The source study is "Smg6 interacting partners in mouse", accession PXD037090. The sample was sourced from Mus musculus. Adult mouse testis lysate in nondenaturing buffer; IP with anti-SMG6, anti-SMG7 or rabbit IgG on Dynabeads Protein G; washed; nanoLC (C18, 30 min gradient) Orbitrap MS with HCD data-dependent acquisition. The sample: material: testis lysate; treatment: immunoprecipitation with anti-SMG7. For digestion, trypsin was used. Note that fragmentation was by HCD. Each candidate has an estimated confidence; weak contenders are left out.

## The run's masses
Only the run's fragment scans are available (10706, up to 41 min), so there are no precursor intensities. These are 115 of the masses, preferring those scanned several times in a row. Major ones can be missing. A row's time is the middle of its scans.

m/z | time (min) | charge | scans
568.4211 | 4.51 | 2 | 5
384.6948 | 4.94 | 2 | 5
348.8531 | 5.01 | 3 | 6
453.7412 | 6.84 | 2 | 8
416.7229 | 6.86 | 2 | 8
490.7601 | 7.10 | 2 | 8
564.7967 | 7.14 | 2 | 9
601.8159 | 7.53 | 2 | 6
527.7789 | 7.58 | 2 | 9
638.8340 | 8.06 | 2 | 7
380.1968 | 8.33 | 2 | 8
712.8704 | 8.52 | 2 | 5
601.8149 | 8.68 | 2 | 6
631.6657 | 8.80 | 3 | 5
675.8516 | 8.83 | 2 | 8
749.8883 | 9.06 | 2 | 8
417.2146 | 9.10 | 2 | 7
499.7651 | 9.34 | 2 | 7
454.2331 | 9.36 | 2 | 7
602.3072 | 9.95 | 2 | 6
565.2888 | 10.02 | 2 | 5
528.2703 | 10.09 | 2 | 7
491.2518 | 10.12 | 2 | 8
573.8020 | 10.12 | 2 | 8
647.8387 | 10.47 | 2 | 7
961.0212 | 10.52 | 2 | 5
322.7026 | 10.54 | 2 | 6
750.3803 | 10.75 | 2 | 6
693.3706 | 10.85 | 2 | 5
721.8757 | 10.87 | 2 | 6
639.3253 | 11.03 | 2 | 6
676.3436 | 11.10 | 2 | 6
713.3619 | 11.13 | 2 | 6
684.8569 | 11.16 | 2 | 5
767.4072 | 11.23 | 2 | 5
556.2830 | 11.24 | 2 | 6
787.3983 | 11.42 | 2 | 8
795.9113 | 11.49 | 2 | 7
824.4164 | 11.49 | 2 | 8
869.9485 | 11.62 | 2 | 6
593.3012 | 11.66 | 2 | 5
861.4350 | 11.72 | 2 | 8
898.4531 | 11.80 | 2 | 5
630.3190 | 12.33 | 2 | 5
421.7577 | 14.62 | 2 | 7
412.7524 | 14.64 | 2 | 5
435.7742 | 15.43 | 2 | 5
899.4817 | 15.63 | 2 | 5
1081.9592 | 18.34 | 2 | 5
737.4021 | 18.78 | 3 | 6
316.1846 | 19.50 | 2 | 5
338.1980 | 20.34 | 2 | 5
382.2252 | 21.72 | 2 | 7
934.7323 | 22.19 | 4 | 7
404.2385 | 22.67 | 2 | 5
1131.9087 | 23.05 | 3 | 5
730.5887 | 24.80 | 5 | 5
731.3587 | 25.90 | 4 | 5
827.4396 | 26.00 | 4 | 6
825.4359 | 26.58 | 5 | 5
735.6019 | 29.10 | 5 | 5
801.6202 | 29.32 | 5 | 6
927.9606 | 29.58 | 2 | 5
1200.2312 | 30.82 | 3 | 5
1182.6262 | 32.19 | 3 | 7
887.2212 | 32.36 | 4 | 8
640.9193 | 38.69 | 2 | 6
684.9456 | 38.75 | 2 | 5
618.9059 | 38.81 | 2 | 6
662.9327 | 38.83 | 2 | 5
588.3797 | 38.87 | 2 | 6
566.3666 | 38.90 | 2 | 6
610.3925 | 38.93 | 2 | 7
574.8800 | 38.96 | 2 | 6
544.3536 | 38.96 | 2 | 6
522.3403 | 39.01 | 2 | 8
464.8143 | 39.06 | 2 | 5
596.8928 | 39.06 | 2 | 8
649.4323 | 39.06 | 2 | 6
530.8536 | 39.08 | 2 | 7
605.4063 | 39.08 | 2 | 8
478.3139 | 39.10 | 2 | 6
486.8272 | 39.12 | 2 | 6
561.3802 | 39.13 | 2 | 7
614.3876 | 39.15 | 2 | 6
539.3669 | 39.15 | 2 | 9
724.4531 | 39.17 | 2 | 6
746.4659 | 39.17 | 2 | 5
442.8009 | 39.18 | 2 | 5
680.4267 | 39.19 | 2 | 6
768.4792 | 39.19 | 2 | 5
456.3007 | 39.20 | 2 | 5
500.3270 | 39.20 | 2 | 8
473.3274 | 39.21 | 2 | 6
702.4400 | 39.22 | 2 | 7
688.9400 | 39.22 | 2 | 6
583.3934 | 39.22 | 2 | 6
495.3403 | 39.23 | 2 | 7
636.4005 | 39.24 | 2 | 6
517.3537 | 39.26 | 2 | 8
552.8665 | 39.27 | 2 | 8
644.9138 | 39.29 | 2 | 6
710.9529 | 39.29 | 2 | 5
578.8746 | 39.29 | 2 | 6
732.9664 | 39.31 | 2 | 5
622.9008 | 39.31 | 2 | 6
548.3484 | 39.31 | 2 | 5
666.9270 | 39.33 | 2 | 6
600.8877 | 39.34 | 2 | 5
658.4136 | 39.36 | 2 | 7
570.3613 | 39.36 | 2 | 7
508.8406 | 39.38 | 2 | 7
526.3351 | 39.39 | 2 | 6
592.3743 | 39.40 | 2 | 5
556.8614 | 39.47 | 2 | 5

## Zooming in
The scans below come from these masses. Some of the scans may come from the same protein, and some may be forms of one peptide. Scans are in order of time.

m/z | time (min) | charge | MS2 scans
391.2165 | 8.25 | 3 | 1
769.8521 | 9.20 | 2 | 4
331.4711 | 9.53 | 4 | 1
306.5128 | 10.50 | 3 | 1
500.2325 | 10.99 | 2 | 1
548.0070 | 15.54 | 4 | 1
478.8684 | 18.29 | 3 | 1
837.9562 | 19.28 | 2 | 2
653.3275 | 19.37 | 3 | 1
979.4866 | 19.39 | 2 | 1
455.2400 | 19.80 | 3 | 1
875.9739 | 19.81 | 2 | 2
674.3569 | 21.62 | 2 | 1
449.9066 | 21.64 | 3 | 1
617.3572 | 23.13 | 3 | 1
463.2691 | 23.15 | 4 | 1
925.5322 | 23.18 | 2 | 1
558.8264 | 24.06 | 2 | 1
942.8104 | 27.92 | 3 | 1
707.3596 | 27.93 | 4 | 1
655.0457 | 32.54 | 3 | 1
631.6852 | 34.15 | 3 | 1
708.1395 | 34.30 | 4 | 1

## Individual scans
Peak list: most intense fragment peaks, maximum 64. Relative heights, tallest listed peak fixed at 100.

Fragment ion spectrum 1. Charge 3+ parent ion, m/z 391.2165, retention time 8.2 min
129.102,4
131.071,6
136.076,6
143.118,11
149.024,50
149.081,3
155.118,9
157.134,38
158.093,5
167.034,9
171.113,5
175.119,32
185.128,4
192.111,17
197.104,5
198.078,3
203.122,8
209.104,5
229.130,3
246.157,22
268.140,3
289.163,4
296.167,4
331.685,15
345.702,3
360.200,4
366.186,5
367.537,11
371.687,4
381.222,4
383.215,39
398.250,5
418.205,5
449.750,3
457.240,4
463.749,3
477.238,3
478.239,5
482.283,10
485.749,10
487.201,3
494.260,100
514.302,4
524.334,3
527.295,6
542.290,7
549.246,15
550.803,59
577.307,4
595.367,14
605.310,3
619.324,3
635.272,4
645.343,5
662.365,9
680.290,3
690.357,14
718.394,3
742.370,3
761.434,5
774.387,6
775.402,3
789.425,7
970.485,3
First choice: ALGREYVHAR
Assignment confidence: high
From: Bcl-2-related ovarian killer protein (Bok, O35425)
Ion assignments:
136.076,imm. Y
143.118,internal-LG-CO
157.134,a2
158.093,y1-NH3
171.113,internal-LG
175.119,y1
185.128,b2
192.111,y3^2+
209.104,internal-HA
229.130,y2-NH3
246.157,y2
366.186,y3-NH3
367.537,y9^3+
381.222,b4-NH3
383.215,y3
398.250,b4
457.240,y7-NH3^2+
463.749,b8^2+
482.283,y4
485.749,y8-NH3^2+
494.260,y8^2+
527.295,b5
542.290,y9-NH3^2+
550.803,y9^2+
645.343,y5
662.365,a6
690.357,b6
761.434,a7
774.387,y6
789.425,b7
970.485,y8-NH3

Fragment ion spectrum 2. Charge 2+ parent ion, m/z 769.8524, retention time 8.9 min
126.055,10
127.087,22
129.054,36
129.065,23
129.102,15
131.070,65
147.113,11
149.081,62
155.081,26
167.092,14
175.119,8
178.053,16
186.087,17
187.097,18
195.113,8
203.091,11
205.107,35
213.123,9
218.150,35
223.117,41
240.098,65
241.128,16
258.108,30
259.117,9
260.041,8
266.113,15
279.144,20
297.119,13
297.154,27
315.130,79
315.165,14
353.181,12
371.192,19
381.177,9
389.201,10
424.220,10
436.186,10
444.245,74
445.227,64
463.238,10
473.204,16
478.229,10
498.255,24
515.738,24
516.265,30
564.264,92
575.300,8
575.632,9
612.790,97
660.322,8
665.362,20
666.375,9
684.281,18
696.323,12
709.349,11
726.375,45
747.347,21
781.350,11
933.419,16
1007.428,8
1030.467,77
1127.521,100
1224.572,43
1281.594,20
First choice: (+42.01)-SQGPPPGESSEPEAK
Assignment confidence: high
From: Nonsense-mediated mRNA decay factor SMG5 (Smg5, Q6ZPY2)
Ion assignments:
127.087,internal-GP-CO
129.102,y1-H2O
147.113,y1
155.081,internal-GP
186.087,internal-QG
195.113,internal-PP
218.150,y2
240.098,b2-H2O
258.108,b2
297.119,b3-H2O
315.130,b3
381.177,internal-PPGE
444.245,y4
478.229,internal-PPPGE
515.738,y10^2+
564.264,y11^2+
612.790,y12^2+
660.322,y6
696.323,y14-H2O^2+
747.347,y7
933.419,y9
1030.467,y10
1127.521,y11
1224.572,y12
1281.594,y13

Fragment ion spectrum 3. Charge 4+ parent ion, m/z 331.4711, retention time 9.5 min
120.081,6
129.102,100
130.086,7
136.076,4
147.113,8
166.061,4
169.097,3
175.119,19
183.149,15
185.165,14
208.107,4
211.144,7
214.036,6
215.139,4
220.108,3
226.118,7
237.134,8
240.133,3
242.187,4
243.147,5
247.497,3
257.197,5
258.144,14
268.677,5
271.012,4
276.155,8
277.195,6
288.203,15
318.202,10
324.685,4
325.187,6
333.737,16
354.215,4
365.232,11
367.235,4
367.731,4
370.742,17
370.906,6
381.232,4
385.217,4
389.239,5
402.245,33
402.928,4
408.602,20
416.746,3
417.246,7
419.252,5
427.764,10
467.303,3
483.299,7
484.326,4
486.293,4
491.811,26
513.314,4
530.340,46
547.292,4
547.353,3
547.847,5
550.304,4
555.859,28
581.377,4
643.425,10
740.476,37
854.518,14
First choice: LVRLALLQQLR
Assignment confidence: very low
From: Rho GTPase-activating protein 11A (Arhgap11a, Q80Y19), if the peptide is right
Ion assignments:
175.119,y1
185.165,a2
277.195,b5^2+
288.203,y2
333.737,b6^2+
370.906,y9^3+
555.859,y9^2+

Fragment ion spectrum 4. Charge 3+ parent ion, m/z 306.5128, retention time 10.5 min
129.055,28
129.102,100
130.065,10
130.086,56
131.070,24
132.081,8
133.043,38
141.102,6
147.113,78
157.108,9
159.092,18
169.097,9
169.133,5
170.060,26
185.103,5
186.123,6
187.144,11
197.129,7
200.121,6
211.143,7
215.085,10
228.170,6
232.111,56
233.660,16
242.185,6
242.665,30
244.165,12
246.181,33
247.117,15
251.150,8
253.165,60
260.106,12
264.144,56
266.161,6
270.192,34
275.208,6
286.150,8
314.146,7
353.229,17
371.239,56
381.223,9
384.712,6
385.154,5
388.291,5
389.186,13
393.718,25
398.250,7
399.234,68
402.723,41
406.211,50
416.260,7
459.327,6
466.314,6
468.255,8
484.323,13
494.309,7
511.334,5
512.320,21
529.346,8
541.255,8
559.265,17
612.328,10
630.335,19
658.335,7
First choice: LRELC(+57.02)VK
Assignment confidence: high
From: Nonsense-mediated mRNA decay factor SMG5 (Smg5, Q6ZPY2)
Ion assignments:
129.102,y1-H2O
130.086,y1-NH3
133.043,imm. C(cam)
147.113,y1
200.121,b3^2+
228.170,y2-H2O
232.111,internal-C(+57.02)V-CO
246.181,y2
253.165,b2-NH3
260.106,internal-C(+57.02)V
270.192,b2
286.150,internal-RE
371.239,a3
381.223,b3-H2O
389.186,y3-NH3
393.718,y6-H2O^2+
399.234,b3
402.723,y6^2+
406.211,y3
484.323,a4
494.309,b4-H2O
512.320,b4
559.265,internal-RELC(+57.02)

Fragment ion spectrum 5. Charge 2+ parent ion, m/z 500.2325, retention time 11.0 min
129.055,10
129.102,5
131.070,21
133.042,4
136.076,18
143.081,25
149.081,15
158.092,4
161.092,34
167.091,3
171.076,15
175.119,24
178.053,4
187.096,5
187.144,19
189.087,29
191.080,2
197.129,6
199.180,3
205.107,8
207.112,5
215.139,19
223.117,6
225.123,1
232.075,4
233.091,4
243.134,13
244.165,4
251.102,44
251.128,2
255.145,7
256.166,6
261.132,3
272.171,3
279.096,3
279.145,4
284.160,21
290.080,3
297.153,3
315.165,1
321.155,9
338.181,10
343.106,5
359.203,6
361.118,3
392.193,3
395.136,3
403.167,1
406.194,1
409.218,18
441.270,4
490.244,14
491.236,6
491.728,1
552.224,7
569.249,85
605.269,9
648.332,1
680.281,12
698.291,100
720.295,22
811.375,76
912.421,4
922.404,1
First choice: STLEC(+57.02)AYR
Assignment confidence: high
From: Nonsense-mediated mRNA decay factor SMG5 (Smg5, Q6ZPY2)
Ion assignments:
133.042,imm. C(cam)
136.076,imm. Y
158.092,y1-NH3
161.092,a2
171.076,b2-H2O
175.119,y1
187.144,internal-TL-CO
189.087,b2
197.129,internal-TL-H2O
215.139,internal-TL
225.123,internal-LE-H2O
232.075,internal-C(+57.02)A
243.134,internal-LE
284.160,b3-H2O
290.080,internal-EC(+57.02)
321.155,y2-NH3
338.181,y2
343.106,internal-EC(+57.02)A-H2O
361.118,internal-EC(+57.02)A
392.193,y3-NH3
395.136,internal-C(+57.02)AY
403.167,internal-LEC(+57.02)
406.194,y6^2+
409.218,y3
552.224,y4-NH3
569.249,y4
680.281,y5-H2O
698.291,y5
811.375,y6
912.421,y7

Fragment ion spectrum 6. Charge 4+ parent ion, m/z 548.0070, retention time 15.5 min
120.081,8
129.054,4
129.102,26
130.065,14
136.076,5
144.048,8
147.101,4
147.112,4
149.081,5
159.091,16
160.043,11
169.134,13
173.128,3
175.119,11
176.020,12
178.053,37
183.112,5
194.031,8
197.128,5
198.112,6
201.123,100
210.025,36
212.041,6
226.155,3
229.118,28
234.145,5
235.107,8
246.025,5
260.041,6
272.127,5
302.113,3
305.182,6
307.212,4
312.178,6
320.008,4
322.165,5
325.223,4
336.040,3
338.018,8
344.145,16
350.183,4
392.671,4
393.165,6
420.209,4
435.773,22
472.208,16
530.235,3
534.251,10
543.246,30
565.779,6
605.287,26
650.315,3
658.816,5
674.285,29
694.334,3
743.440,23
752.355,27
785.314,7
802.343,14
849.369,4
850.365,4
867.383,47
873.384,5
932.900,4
First choice: KPVSASGKEMDWAQMAC(+57.02)HR
Assignment confidence: high
From: Nonsense-mediated mRNA decay factor SMG5 (Smg5, Q6ZPY2)
Ion assignments:
159.091,imm. W
175.119,y1
226.155,b2
272.127,y4^2+
307.212,b3-H2O
312.178,y2
325.223,b3
393.165,y6-NH3^2+
472.208,y3
530.235,y8^2+
543.246,y4
565.779,b11^2+
658.816,b12^2+
674.285,y5
694.334,b13^2+
785.314,y6-NH3
802.343,y6
873.384,y7
932.900,y16^2+

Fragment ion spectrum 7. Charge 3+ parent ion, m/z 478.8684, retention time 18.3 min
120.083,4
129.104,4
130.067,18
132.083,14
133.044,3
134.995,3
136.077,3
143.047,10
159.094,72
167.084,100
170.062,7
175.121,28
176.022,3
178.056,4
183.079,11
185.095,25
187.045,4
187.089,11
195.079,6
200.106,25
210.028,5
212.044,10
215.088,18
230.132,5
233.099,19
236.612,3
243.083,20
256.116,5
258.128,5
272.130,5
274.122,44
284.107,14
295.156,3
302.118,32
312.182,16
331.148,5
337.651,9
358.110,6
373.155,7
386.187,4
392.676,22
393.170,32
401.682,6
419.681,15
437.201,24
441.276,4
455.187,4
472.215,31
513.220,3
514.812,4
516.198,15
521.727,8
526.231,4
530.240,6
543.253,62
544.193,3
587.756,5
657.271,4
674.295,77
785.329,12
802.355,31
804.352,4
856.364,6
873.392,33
Relative to scan 6, the neutral mass is about 754.42 Da lighter. The peaks in common include that scan's y2, y3, y4, y4^2+, y5, y6, y7 and y8^2+.
First choice: EMDWAQMAC(+57.02)HR
Assignment confidence: fairly high
From: Nonsense-mediated mRNA decay factor SMG5 (Smg5, Q6ZPY2)
Ion assignments:
133.044,imm. C(cam)
159.094,imm. W
175.121,y1
200.106,internal-AQ
230.132,internal-WA-CO
233.099,a2
236.612,y3^2+
243.083,b2-H2O
258.128,internal-WA
272.130,y4^2+
274.122,internal-DW-CO
295.156,y2-NH3
302.118,internal-DW
312.182,y2
331.148,internal-AQM
337.651,y5^2+
358.110,b3-H2O
373.155,internal-DWA
386.187,internal-WAQ
393.170,y6-NH3^2+
401.682,y6^2+
437.201,y7^2+
455.187,y3-NH3
472.215,y3
521.727,y8-NH3^2+
526.231,y4-NH3
530.240,y8^2+
543.253,y4
544.193,b4-H2O
587.756,y9^2+
657.271,y5-NH3
674.295,y5
785.329,y6-NH3
802.355,y6
856.364,y7-NH3
873.392,y7

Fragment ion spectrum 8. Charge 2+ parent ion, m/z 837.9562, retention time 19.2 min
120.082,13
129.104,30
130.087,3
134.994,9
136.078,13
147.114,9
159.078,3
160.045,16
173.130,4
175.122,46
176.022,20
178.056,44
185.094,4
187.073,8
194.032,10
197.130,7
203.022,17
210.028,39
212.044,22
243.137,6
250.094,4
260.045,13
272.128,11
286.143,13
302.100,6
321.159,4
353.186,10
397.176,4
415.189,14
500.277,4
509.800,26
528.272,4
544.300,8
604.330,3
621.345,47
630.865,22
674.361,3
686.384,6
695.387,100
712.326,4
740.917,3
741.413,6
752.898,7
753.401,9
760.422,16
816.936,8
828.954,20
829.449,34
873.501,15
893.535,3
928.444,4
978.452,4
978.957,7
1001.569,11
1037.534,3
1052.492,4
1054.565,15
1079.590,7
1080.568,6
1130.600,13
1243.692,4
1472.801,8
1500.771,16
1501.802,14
First choice: LGDELEQIRPSVYR
Assignment confidence: fairly high
From: Bcl-2-related ovarian killer protein (Bok, O35425)
Ion assignments:
136.078,imm. Y
175.122,y1
185.094,internal-PS
243.137,internal-EL
286.143,b3
302.100,internal-GDE
321.159,y2-NH3
397.176,b4-H2O
415.189,b4
500.277,a5
509.800,y8^2+
528.272,b5
621.345,y5
630.865,y10^2+
686.384,y11-H2O^2+
695.387,y11^2+
752.898,y12^2+
753.401,y12^2+ iso1
760.422,y6-NH3
828.954,precursor-H2O^2+
829.449,precursor-NH3^2+
873.501,y7-NH3
1001.569,y8-NH3
1037.534,b9-NH3
1054.565,b9
1130.600,y9-NH3
1243.692,y10-NH3
1472.801,a13
1500.771,b13

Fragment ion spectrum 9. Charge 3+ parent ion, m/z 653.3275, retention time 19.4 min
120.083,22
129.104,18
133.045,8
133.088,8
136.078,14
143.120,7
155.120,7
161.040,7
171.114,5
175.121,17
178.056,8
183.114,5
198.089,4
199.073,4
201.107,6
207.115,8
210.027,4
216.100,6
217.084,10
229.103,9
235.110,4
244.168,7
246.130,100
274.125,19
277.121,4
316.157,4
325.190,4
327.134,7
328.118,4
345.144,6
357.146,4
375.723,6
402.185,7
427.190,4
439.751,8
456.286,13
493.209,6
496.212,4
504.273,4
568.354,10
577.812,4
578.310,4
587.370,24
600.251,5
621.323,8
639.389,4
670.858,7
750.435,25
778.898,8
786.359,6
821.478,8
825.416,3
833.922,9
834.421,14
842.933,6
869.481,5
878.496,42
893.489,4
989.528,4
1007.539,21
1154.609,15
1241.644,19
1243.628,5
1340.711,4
First choice: C(+57.02)IQSEVSFEGAYGNLKR
Assignment confidence: fairly high
From: Nonsense-mediated mRNA decay factor SMG5 (Smg5, Q6ZPY2)
Ion assignments:
120.083,imm. F
133.045,a1
136.078,imm. Y
175.121,y1
198.089,internal-QS-H2O
199.073,internal-SE-H2O
207.115,internal-SF-CO
216.100,internal-QS
217.084,internal-SE
235.110,internal-SF
246.130,a2
274.125,b2
277.121,internal-FE
327.134,internal-QSE-H2O
345.144,internal-QSE
375.723,y6^2+
402.185,b3
439.751,y8^2+
504.273,y9^2+
577.812,y10^2+
578.310,y10^2+ iso1
587.370,y5
600.251,b5-H2O
621.323,y11^2+
670.858,y12^2+
750.435,y6
778.898,y14^2+
786.359,b7-H2O
821.478,y7
833.922,y15-H2O^2+
834.421,y15-NH3^2+
842.933,y15^2+
878.496,y8
989.528,y9-H2O
1007.539,y9
1154.609,y10
1241.644,y11
1340.711,y12

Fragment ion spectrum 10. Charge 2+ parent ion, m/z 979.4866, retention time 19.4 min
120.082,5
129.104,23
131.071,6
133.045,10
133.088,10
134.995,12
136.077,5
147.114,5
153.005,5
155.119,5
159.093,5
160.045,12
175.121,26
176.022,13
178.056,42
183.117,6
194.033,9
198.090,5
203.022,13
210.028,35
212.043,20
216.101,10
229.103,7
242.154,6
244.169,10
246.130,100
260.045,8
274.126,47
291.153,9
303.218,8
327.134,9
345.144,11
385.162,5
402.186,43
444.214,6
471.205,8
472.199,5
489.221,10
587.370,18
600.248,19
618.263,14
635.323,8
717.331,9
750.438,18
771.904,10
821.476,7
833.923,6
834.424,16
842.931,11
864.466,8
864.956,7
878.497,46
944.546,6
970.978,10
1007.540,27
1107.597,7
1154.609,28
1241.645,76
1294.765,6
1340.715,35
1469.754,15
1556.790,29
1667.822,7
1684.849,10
The same neutral mass as scan 9, at another charge and at about the same time. Shared peaks include scan 9's y6, y7, y8, y9, y10, y11, y12 and y15^2+.
First choice: C(+57.02)IQSEVSFEGAYGNLKR
Assignment confidence: fairly high
From: Nonsense-mediated mRNA decay factor SMG5 (Smg5, Q6ZPY2)
Ion assignments:
120.082,imm. F
133.045,a1
136.077,imm. Y
175.121,y1
198.090,internal-QS-H2O
216.101,internal-QS
242.154,internal-IQ
246.130,a2
274.126,b2
303.218,y2
327.134,internal-QSE-H2O
345.144,internal-QSE
385.162,b3-NH3
402.186,b3
444.214,internal-QSEV
471.205,b4-H2O
489.221,b4
587.370,y5
600.248,b5-H2O
618.263,b5
717.331,b6
750.438,y6
821.476,y7
833.923,y15-H2O^2+
842.931,y15^2+
878.497,y8
970.978,precursor-NH3^2+
1007.540,y9
1154.609,y10
1241.645,y11
1340.715,y12
1469.754,y13
1556.790,y14
1667.822,y15-NH3
1684.849,y15

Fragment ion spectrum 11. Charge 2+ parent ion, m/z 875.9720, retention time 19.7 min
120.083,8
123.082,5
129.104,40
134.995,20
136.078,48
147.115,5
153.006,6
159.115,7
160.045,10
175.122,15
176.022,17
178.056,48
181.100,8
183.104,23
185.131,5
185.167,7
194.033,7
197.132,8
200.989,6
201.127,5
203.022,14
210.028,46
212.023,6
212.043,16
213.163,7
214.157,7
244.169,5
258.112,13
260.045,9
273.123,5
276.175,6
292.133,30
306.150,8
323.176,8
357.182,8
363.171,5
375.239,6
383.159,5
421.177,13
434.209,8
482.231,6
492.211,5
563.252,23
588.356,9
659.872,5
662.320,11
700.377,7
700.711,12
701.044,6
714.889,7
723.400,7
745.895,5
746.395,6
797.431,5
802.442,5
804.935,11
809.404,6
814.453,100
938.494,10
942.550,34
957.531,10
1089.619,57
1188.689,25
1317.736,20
First choice: AAYQEVFKPENVSLR
Assignment confidence: fairly high
From: Nonsense-mediated mRNA decay factor SMG5 (Smg5, Q6ZPY2)
Ion assignments:
120.083,imm. F
136.078,imm. Y
175.122,y1
201.127,internal-SL
258.112,internal-QE
276.175,internal-FK
292.133,internal-YQ
306.150,b3
357.182,internal-QEV
363.171,internal-AYQ
375.239,y3
421.177,internal-YQE
434.209,b4
563.252,b5
588.356,y5
662.320,b6
700.377,y6-NH3
714.889,y12-NH3^2+
723.400,y12^2+
797.431,y7-NH3
804.935,y13^2+
814.453,y7
942.550,y8
1089.619,y9
1188.689,y10
1317.736,y11

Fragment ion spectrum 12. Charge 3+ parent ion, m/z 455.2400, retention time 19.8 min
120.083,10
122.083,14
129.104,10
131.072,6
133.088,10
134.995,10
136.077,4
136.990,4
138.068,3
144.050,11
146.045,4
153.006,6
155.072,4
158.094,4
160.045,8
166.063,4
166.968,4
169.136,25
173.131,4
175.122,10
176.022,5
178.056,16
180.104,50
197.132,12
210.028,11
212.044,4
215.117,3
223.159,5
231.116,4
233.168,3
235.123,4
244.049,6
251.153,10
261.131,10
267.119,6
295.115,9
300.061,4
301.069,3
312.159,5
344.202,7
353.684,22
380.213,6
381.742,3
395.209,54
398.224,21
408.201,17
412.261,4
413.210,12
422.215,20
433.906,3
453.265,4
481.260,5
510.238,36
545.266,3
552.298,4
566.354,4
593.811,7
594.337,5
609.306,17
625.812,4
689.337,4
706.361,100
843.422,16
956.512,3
First choice: LM(+15.99)FLHPVDYGR
Assignment confidence: fairly high
From: Nonsense-mediated mRNA decay factor SMG5 (Smg5, Q6ZPY2)
Ion assignments:
120.083,imm. F
136.077,imm. Y
158.094,y1-NH3
175.122,y1
197.132,b2-CH4SO
215.117,y2-NH3
223.159,internal-LH-CO
235.123,internal-HP
251.153,internal-LH
261.131,b2
267.119,internal-M(+15.99)F-CO
295.115,internal-M(+15.99)F
312.159,internal-PVD
344.202,b3-CH4SO
353.684,y6^2+
395.209,y3
398.224,internal-FLH
408.201,b3
413.210,y7-H2O^2+
422.215,y7^2+
433.906,precursor-CH4SO^3+
510.238,y4
552.298,y9^2+
593.811,y10-CH4SO^2+
609.306,y5
625.812,y10^2+
689.337,y6-NH3
706.361,y6
843.422,y7
956.512,y8

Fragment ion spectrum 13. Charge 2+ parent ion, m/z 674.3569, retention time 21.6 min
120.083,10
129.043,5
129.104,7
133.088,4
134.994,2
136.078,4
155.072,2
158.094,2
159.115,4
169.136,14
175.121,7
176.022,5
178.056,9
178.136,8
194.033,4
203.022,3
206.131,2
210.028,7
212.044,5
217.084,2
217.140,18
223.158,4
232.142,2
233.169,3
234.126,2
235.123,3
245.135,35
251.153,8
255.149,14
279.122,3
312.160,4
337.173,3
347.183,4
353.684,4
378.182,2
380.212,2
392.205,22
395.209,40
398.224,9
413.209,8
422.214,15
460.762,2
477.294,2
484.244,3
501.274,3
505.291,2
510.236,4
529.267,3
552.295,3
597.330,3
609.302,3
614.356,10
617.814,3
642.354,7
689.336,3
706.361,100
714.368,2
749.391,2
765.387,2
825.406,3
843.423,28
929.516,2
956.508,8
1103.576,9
Compared with scan 12, this peptide measures about 16.00 Da lighter. Shared peaks include scan 12's y4, y5, y6, y6^2+, y7, y7^2+, y8 and y9^2+. Moved by the same mass, divided by the ion's charge: scan 12's b2 to 245.135, b3 to 392.205, y10^2+ to 617.814.
First choice: LMFLHPVDYGR
Assignment confidence: fairly high
From: Nonsense-mediated mRNA decay factor SMG5 (Smg5, Q6ZPY2)
Ion assignments:
120.083,imm. F
136.078,imm. Y
158.094,y1-NH3
175.121,y1
217.140,a2
223.158,internal-LH-CO
232.142,y2
235.123,internal-HP
245.135,b2
251.153,internal-LH
279.122,internal-MF
312.160,internal-PVD
353.684,y6^2+
378.182,y3-NH3
392.205,b3
395.209,y3
398.224,internal-FLH
413.209,y7-H2O^2+
422.214,y7^2+
477.294,a4
505.291,b4
510.236,y4
529.267,internal-MFLH
552.295,y9^2+
609.302,y5
614.356,a5
617.814,y10^2+
642.354,b5
689.336,y6-NH3
706.361,y6
825.406,y7-H2O
843.423,y7
956.508,y8
1103.576,y9

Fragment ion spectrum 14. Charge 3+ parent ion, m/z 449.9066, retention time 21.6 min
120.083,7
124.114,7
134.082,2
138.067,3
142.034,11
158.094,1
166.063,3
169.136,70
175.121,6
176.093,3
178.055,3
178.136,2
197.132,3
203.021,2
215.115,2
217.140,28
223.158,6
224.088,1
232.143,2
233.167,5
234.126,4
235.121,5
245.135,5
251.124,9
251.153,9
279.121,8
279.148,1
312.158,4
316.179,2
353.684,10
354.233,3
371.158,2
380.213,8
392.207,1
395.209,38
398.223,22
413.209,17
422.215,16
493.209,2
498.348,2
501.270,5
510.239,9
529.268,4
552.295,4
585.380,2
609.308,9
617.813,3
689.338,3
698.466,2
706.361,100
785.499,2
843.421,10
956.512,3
The same neutral mass as scan 13, in a different charge state and at about the same time. Recurring here: scan 13's y5, y6, y6^2+, y7, y7^2+, y8, y9^2+ and y10^2+.
First choice: LMFLHPVDYGR
Assignment confidence: fairly high
From: Nonsense-mediated mRNA decay factor SMG5 (Smg5, Q6ZPY2)
Ion assignments:
120.083,imm. F
158.094,y1-NH3
169.136,internal-PV-CO
175.121,y1
197.132,internal-PV
215.115,y2-NH3
217.140,a2
223.158,internal-LH-CO
232.143,y2
235.121,internal-HP
245.135,b2
251.124,internal-MF-CO
251.153,internal-LH
279.121,internal-MF
312.158,internal-PVD
353.684,y6^2+
392.207,b3
395.209,y3
398.223,internal-FLH
413.209,y7-H2O^2+
422.215,y7^2+
493.209,y4-NH3
510.239,y4
529.268,internal-MFLH
552.295,y9^2+
609.308,y5
617.813,y10^2+
689.338,y6-NH3
706.361,y6
843.421,y7
956.512,y8

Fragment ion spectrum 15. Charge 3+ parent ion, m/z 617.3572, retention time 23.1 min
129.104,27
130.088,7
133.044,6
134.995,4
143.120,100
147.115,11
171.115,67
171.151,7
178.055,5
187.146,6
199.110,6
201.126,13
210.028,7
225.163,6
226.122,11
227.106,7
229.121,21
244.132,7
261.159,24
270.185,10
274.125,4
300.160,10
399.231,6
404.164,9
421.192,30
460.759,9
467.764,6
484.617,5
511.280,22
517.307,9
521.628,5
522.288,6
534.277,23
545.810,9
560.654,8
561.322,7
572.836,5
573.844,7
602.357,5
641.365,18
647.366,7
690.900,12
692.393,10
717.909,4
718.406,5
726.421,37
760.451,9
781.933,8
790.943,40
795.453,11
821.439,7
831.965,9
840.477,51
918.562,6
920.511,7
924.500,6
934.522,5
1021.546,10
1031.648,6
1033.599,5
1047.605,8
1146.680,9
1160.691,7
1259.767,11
First choice: AVVEAVHRLDLILC(+57.02)NK
Assignment confidence: fairly high
From: Nonsense-mediated mRNA decay factor SMG5 (Smg5, Q6ZPY2)
Ion assignments:
129.104,y1-H2O
130.088,y1-NH3
133.044,imm. C(cam)
143.120,a2
147.115,y1
171.115,b2
201.126,internal-VE-CO
229.121,internal-VE
244.132,y2-NH3
261.159,y2
270.185,b3
274.125,internal-LC(+57.02)
300.160,internal-VEA
399.231,b4
404.164,y3-NH3
421.192,y3
522.288,internal-HRLD
534.277,y4
545.810,b10^2+
560.654,y14^3+
572.836,y9^2+
602.357,b11^2+
641.365,y10^2+
647.366,y5
690.900,y11^2+
717.909,y12-NH3^2+
718.406,y12-NH3^2+ iso1
726.421,y12^2+
760.451,y6
781.933,y13-H2O^2+
790.943,y13^2+
795.453,b14^2+
831.965,y14-NH3^2+
840.477,y14^2+

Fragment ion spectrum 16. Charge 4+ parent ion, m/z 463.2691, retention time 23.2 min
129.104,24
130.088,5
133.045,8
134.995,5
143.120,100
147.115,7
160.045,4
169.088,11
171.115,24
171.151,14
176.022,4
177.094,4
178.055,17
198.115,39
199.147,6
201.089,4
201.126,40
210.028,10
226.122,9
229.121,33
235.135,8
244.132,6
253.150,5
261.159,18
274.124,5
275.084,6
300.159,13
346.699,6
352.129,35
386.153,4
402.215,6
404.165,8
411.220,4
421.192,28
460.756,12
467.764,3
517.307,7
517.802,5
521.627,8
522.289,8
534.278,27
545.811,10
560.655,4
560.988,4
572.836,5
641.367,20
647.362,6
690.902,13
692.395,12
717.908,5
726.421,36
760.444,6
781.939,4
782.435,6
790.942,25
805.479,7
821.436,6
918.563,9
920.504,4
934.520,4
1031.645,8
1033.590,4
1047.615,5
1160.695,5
Same neutral mass as scan 15, at another charge and at about the same time. The peaks in common include scan 15's y5, y6, y9^2+, y10^2+, y11^2+, y12^2+, y13^2+ and y14^3+.
First choice: AVVEAVHRLDLILC(+57.02)NK
Assignment confidence: fairly high
From: Nonsense-mediated mRNA decay factor SMG5 (Smg5, Q6ZPY2)
Ion assignments:
129.104,y1-H2O
130.088,y1-NH3
133.045,imm. C(cam)
143.120,a2
147.115,y1
171.115,b2
171.151,internal-VV-CO
199.147,internal-VV
201.089,internal-EA
201.126,internal-VE-CO
229.121,internal-VE
244.132,y2-NH3
261.159,y2
274.124,internal-LC(+57.02)
275.084,internal-C(+57.02)N
300.159,internal-VEA
404.165,y3-NH3
421.192,y3
522.289,internal-HRLD
534.278,y4
545.811,b10^2+
560.655,y14^3+
560.988,y14^3+ iso1
572.836,y9^2+
641.367,y10^2+
647.362,y5
690.902,y11^2+
717.908,y12-NH3^2+
726.421,y12^2+
760.444,y6
781.939,y13-H2O^2+
782.435,y13-NH3^2+
790.942,y13^2+

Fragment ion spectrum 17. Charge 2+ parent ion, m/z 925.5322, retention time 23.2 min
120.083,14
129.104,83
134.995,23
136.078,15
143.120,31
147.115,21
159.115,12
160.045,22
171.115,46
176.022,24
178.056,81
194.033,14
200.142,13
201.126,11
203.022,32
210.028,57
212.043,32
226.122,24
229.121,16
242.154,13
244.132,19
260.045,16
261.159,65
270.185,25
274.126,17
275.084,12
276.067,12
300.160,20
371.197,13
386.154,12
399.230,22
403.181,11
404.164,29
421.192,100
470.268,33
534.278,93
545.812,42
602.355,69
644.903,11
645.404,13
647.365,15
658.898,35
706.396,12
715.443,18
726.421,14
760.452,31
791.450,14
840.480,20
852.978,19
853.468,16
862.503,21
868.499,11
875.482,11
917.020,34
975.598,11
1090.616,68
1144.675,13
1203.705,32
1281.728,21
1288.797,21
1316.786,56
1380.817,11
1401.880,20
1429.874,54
The same neutral mass as scan 15, at another charge and at about the same time. Recurring here: that scan's y1, y2, y3, y4, y5, y6, y12^2+ and y14^2+.
First choice: AVVEAVHRLDLILC(+57.02)NK
Assignment confidence: fairly high
From: Nonsense-mediated mRNA decay factor SMG5 (Smg5, Q6ZPY2)
Ion assignments:
129.104,y1-H2O
143.120,a2
147.115,y1
171.115,b2
201.126,internal-VE-CO
229.121,internal-VE
244.132,y2-NH3
261.159,y2
270.185,b3
274.126,internal-LC(+57.02)
275.084,internal-C(+57.02)N
300.160,internal-VEA
399.230,b4
403.181,y3-H2O
404.164,y3-NH3
421.192,y3
470.268,b5
534.278,y4
545.812,b10^2+
602.355,b11^2+
647.365,y5
658.898,b12^2+
706.396,b7
715.443,b13^2+
726.421,y12^2+
760.452,y6
840.480,y14^2+
862.503,b8
875.482,y7
917.020,precursor-NH3^2+
1090.616,b10
1144.675,y9
1203.705,b11
1281.728,y10
1288.797,a12
1316.786,b12
1401.880,a13
1429.874,b13

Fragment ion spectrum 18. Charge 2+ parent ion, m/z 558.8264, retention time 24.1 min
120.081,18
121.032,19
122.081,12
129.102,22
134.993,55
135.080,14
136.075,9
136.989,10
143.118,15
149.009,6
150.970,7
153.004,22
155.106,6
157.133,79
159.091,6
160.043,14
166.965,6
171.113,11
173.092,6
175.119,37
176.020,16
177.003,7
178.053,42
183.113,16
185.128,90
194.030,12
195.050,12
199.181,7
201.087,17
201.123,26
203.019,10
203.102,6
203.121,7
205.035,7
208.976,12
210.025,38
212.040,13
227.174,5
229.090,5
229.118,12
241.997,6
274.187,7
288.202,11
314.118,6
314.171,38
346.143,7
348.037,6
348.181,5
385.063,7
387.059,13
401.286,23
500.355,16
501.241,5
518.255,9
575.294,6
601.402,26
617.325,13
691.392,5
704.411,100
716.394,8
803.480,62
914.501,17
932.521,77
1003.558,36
First choice: LAEVCTVLLR
Assignment confidence: high
From: Bcl-2-related ovarian killer protein (Bok, O35425)
Ion assignments:
157.133,a2
173.092,internal-AE-CO
175.119,y1
183.113,internal-TV-H2O
185.128,b2
199.181,internal-LL-CO
201.087,internal-AE
201.123,internal-TV
227.174,internal-LL
229.118,internal-EV
288.202,y2
314.171,b3
401.286,y3
500.355,y4
601.402,y5
704.411,y6
803.480,y7
932.521,y8
1003.558,y9

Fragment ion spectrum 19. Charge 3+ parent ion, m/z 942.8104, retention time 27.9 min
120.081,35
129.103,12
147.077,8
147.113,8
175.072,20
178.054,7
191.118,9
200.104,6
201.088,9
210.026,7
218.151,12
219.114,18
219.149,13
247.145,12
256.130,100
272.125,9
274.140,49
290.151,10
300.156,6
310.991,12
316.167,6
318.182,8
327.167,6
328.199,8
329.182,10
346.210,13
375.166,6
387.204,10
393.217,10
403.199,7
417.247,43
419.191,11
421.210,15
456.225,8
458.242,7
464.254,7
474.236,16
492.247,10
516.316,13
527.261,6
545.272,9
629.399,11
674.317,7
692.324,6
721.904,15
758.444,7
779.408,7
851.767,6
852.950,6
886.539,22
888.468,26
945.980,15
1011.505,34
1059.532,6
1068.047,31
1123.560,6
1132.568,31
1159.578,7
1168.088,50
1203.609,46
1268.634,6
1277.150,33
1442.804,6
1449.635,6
First choice: SSVFAAEIMDAFDRSPTDKELVAQAK
Assignment confidence: high
From: Bcl-2-related ovarian killer protein (Bok, O35425)
Ion assignments:
120.081,imm. F
129.103,y1-H2O
147.077,a2
147.113,y1
175.072,b2
191.118,internal-FA-CO
200.104,internal-AQ
201.088,internal-AE
218.151,y2
219.114,internal-FA
219.149,internal-VF-CO
247.145,internal-VF
256.130,b3-H2O
272.125,internal-AAE
274.140,b3
290.151,internal-FAA
318.182,internal-VFA
328.199,y3-H2O
329.182,y3-NH3
346.210,y3
393.217,a4
403.199,b4-H2O
417.247,y4
419.191,internal-FAAE
421.210,b4
456.225,internal-DRSP
464.254,a5
474.236,b5-H2O
492.247,b5
516.316,y5
545.272,b6-H2O
629.399,y6
674.317,b7-H2O
692.324,b7
721.904,y13^2+
758.444,y7
851.767,y23^3+
852.950,y15^2+
886.539,y8
888.468,y16^2+
945.980,y17^2+
1011.505,y18^2+
1059.532,y19-NH3^2+
1068.047,y19^2+
1123.560,y20-H2O^2+
1132.568,y20^2+
1159.578,y21-NH3^2+
1168.088,y21^2+
1203.609,y22^2+
1268.634,y23-NH3^2+
1277.150,y23^2+
1442.804,y13

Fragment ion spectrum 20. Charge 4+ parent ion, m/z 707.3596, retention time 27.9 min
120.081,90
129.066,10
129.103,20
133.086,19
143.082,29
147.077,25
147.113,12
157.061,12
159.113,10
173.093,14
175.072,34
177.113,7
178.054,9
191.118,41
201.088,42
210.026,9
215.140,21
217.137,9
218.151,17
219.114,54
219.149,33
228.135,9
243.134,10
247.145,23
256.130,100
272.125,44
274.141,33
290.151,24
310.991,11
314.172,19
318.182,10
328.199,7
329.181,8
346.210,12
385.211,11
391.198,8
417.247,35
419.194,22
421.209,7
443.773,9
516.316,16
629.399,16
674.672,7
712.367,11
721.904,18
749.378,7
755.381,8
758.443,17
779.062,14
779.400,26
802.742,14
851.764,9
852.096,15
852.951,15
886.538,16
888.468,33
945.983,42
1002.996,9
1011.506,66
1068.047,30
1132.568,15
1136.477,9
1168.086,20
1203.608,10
Same neutral mass as scan 19, at another charge and at about the same time. The peaks in common include that scan's y16^2+, y17^2+, y18^2+, y19^2+, y20^2+, y21^2+, y22^2+ and y23^3+.
First choice: SSVFAAEIMDAFDRSPTDKELVAQAK
Assignment confidence: high
From: Bcl-2-related ovarian killer protein (Bok, O35425)
Ion assignments:
120.081,imm. F
129.103,y1-H2O
143.082,internal-AA
147.077,a2
147.113,y1
157.061,b2-H2O
173.093,internal-AE-CO
175.072,b2
191.118,internal-FA-CO
201.088,internal-AE
215.140,internal-EI-CO
218.151,y2
219.114,internal-FA
219.149,internal-VF-CO
243.134,internal-EI
247.145,internal-VF
256.130,b3-H2O
272.125,internal-AAE
274.141,b3
290.151,internal-FAA
314.172,internal-AEI
318.182,internal-VFA
328.199,y3-H2O
329.181,y3-NH3
346.210,y3
385.211,internal-AAEI
417.247,y4
419.194,internal-FAAE
421.209,b4
443.773,y8^2+
516.316,y5
629.399,y6
674.672,y18^3+
712.367,y19^3+
721.904,y13^2+
755.381,y20^3+
758.443,y7
779.062,y21^3+
779.400,y21^3+ iso1
802.742,y22^3+
851.764,y23^3+
852.096,y23^3+ iso1
852.951,y15^2+
886.538,y8
888.468,y16^2+
945.983,y17^2+
1002.996,y18-NH3^2+
1011.506,y18^2+
1068.047,y19^2+
1132.568,y20^2+
1168.086,y21^2+
1203.608,y22^2+

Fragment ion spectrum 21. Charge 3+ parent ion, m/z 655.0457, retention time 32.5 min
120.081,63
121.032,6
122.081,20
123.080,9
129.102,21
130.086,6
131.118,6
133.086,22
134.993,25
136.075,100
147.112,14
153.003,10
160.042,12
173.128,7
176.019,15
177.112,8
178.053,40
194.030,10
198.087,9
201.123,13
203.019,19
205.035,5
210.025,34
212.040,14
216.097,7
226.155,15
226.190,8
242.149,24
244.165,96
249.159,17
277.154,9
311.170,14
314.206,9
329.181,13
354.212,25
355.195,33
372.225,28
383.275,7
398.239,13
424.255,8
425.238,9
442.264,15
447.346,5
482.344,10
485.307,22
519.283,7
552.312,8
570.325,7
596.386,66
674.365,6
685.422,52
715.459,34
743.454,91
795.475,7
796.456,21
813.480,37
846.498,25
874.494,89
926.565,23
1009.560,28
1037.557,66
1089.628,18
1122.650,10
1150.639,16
First choice: RLLVNFMYLQSLLQPK
Assignment confidence: high
From: Nonsense-mediated mRNA decay factor SMG5 (Smg5, Q6ZPY2)
Ion assignments:
120.081,imm. F
129.102,y1-H2O
130.086,y1-NH3
136.075,imm. Y
147.112,y1
173.128,internal-SL-CO
198.087,internal-QS-H2O
201.123,internal-SL
216.097,internal-QS
226.155,y2-H2O
242.149,internal-LQ
244.165,y2
249.159,internal-YL-CO
277.154,internal-YL
311.170,internal-LQS-H2O
314.206,internal-SLL
329.181,internal-LQS
354.212,y3-H2O
355.195,y3-NH3
372.225,y3
383.275,b3
398.239,y7-H2O^2+
442.264,internal-LQSL
482.344,b4
485.307,y4
519.283,b8^2+
596.386,b5
674.365,b11-H2O^2+
685.422,y6
715.459,a6
743.454,b6
795.475,y7-H2O
796.456,b13^2+
813.480,y7
846.498,a7
874.494,b7
926.565,y8
1009.560,a8
1037.557,b8
1089.628,y9
1122.650,a9
1150.639,b9

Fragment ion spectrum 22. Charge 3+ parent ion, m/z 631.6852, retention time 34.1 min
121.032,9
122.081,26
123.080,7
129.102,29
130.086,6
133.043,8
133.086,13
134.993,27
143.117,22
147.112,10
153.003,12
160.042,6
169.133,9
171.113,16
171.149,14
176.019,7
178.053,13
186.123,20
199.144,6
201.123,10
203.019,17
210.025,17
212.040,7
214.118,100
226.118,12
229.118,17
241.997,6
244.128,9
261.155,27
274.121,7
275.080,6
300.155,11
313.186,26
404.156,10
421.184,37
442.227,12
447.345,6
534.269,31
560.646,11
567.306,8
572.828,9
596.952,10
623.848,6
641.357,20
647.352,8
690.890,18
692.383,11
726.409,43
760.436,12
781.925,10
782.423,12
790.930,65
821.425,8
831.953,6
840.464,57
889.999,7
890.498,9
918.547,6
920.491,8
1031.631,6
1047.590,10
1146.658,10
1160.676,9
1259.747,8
Relative to scan 17, the neutral mass is about 42.98 Da heavier. The peaks in common include scan 17's y1, y2, y3, y4, y5, y6, y12^2+ and y14^2+. Shifted by that mass, divided by the ion's charge: scan 17's b10^2+ to 567.306, b11^2+ to 623.848.
First choice: (+43.01)-AVVEAVHRLDLILC(+57.02)NK
Assignment confidence: fairly high
From: Nonsense-mediated mRNA decay factor SMG5 (Smg5, Q6ZPY2)
Ion assignments:
129.102,y1-H2O
130.086,y1-NH3
133.043,imm. C(cam)
143.117,internal-AV-CO
147.112,y1
171.113,internal-AV
171.149,internal-VV-CO
186.123,a2
199.144,internal-VV
201.123,internal-VE-CO
214.118,b2
229.118,internal-VE
244.128,y2-NH3
261.155,y2
274.121,internal-LC(+57.02)
275.080,internal-C(+57.02)N
300.155,internal-VEA
313.186,b3
404.156,y3-NH3
421.184,y3
442.227,b4
534.269,y4
560.646,y14^3+
567.306,b10^2+
572.828,y9^2+
623.848,b11^2+
641.357,y10^2+
647.352,y5
690.890,y11^2+
726.409,y12^2+
760.436,y6
781.925,y13-H2O^2+
782.423,y13-NH3^2+
790.930,y13^2+
831.953,y14-NH3^2+
840.464,y14^2+
889.999,y15^2+
890.498,y15^2+ iso1

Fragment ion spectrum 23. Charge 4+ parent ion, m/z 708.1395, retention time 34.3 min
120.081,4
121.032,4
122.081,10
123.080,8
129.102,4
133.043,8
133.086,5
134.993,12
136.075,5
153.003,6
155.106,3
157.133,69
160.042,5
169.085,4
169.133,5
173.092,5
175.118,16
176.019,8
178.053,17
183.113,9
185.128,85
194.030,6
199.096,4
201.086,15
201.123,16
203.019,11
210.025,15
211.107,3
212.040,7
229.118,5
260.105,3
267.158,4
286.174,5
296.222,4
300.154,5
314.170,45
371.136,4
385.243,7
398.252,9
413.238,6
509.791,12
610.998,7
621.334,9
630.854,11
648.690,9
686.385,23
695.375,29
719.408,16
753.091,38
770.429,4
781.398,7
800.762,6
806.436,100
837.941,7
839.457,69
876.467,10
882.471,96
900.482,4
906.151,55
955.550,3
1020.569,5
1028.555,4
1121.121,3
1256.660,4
Compared with scan 8, the neutral mass is about 1154.63 Da heavier. The peaks in common include that scan's y1, y5, y8^2+, y10^2+ and y11^2+.
First choice: LAEVC(+57.02)TVLLRLGDELEQIRPSVYR
Assignment confidence: high
From: Bcl-2-related ovarian killer protein (Bok, O35425)
Ion assignments:
133.043,imm. C(cam)
136.075,imm. Y
157.133,a2
173.092,internal-AE-CO
175.118,y1
183.113,internal-TV-H2O
185.128,b2
201.086,internal-AE
201.123,internal-TV
211.107,internal-EV-H2O
229.118,internal-EV
260.105,internal-VC(+57.02)
286.174,a3
300.154,internal-AEV
314.170,b3
385.243,a4
398.252,internal-QIR
413.238,b4
509.791,y8^2+
610.998,y15^3+
621.334,y5
630.854,y10^2+
648.690,y16^3+
686.385,y17^3+
695.375,y11^2+
719.408,y18^3+
753.091,y19^3+
781.398,y13^2+
806.436,y20^3+
837.941,y14^2+
839.457,y21^3+
882.471,y22^3+
906.151,y23^3+
1020.569,y17-NH3^2+

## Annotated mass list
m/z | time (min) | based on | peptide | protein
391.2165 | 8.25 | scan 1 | ALGREYVHAR | Bok
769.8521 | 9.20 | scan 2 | (+42.01)-SQGPPPGESSEPEAK | Smg5
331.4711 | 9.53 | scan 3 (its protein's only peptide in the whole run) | LVRLALLQQLR (only a guess) | Arhgap11a, if the peptide is right (rests on one peptide)
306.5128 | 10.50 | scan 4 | LRELC(+57.02)VK | Smg5
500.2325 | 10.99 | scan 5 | STLEC(+57.02)AYR | Smg5
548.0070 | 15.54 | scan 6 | KPVSASGKEMDWAQMAC(+57.02)HR | Smg5
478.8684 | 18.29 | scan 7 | EMDWAQMAC(+57.02)HR | Smg5
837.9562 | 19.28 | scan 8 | LGDELEQIRPSVYR | Bok
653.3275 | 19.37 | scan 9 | C(+57.02)IQSEVSFEGAYGNLKR | Smg5
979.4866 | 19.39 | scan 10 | C(+57.02)IQSEVSFEGAYGNLKR | Smg5
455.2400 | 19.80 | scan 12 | LM(+15.99)FLHPVDYGR | Smg5
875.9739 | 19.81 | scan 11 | AAYQEVFKPENVSLR | Smg5
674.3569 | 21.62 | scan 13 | LMFLHPVDYGR | Smg5
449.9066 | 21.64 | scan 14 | LMFLHPVDYGR | Smg5
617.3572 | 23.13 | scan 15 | AVVEAVHRLDLILC(+57.02)NK | Smg5
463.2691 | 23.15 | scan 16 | AVVEAVHRLDLILC(+57.02)NK | Smg5
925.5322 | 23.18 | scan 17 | AVVEAVHRLDLILC(+57.02)NK | Smg5
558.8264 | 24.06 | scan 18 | LAEVCTVLLR | Bok
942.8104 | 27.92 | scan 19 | SSVFAAEIMDAFDRSPTDKELVAQAK | Bok
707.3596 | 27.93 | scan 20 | SSVFAAEIMDAFDRSPTDKELVAQAK | Bok
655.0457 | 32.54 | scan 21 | RLLVNFMYLQSLLQPK | Smg5
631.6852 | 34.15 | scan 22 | (+43.01)-AVVEAVHRLDLILC(+57.02)NK | Smg5
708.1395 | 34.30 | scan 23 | LAEVC(+57.02)TVLLRLGDELEQIRPSVYR | Bok

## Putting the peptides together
- Scans 1, 8, 18, 19, 20 and 23: 5 peptides of Bcl-2-related ovarian killer protein (Bok, O35425). These scans cover residues 7-42 and 64-87 of its 213 residues.
- Scans 2, 4, 5, 6, 7, 9, 10, 11, 12, 13, 14, 15, 16, 17, 21 and 22: 10 peptides of Nonsense-mediated mRNA decay factor SMG5 (Smg5, Q6ZPY2). These scans cover residues 2-16, 26-56, 59-76, 105-112, 155-173, 238-254 and 286-301 of its 1017 residues.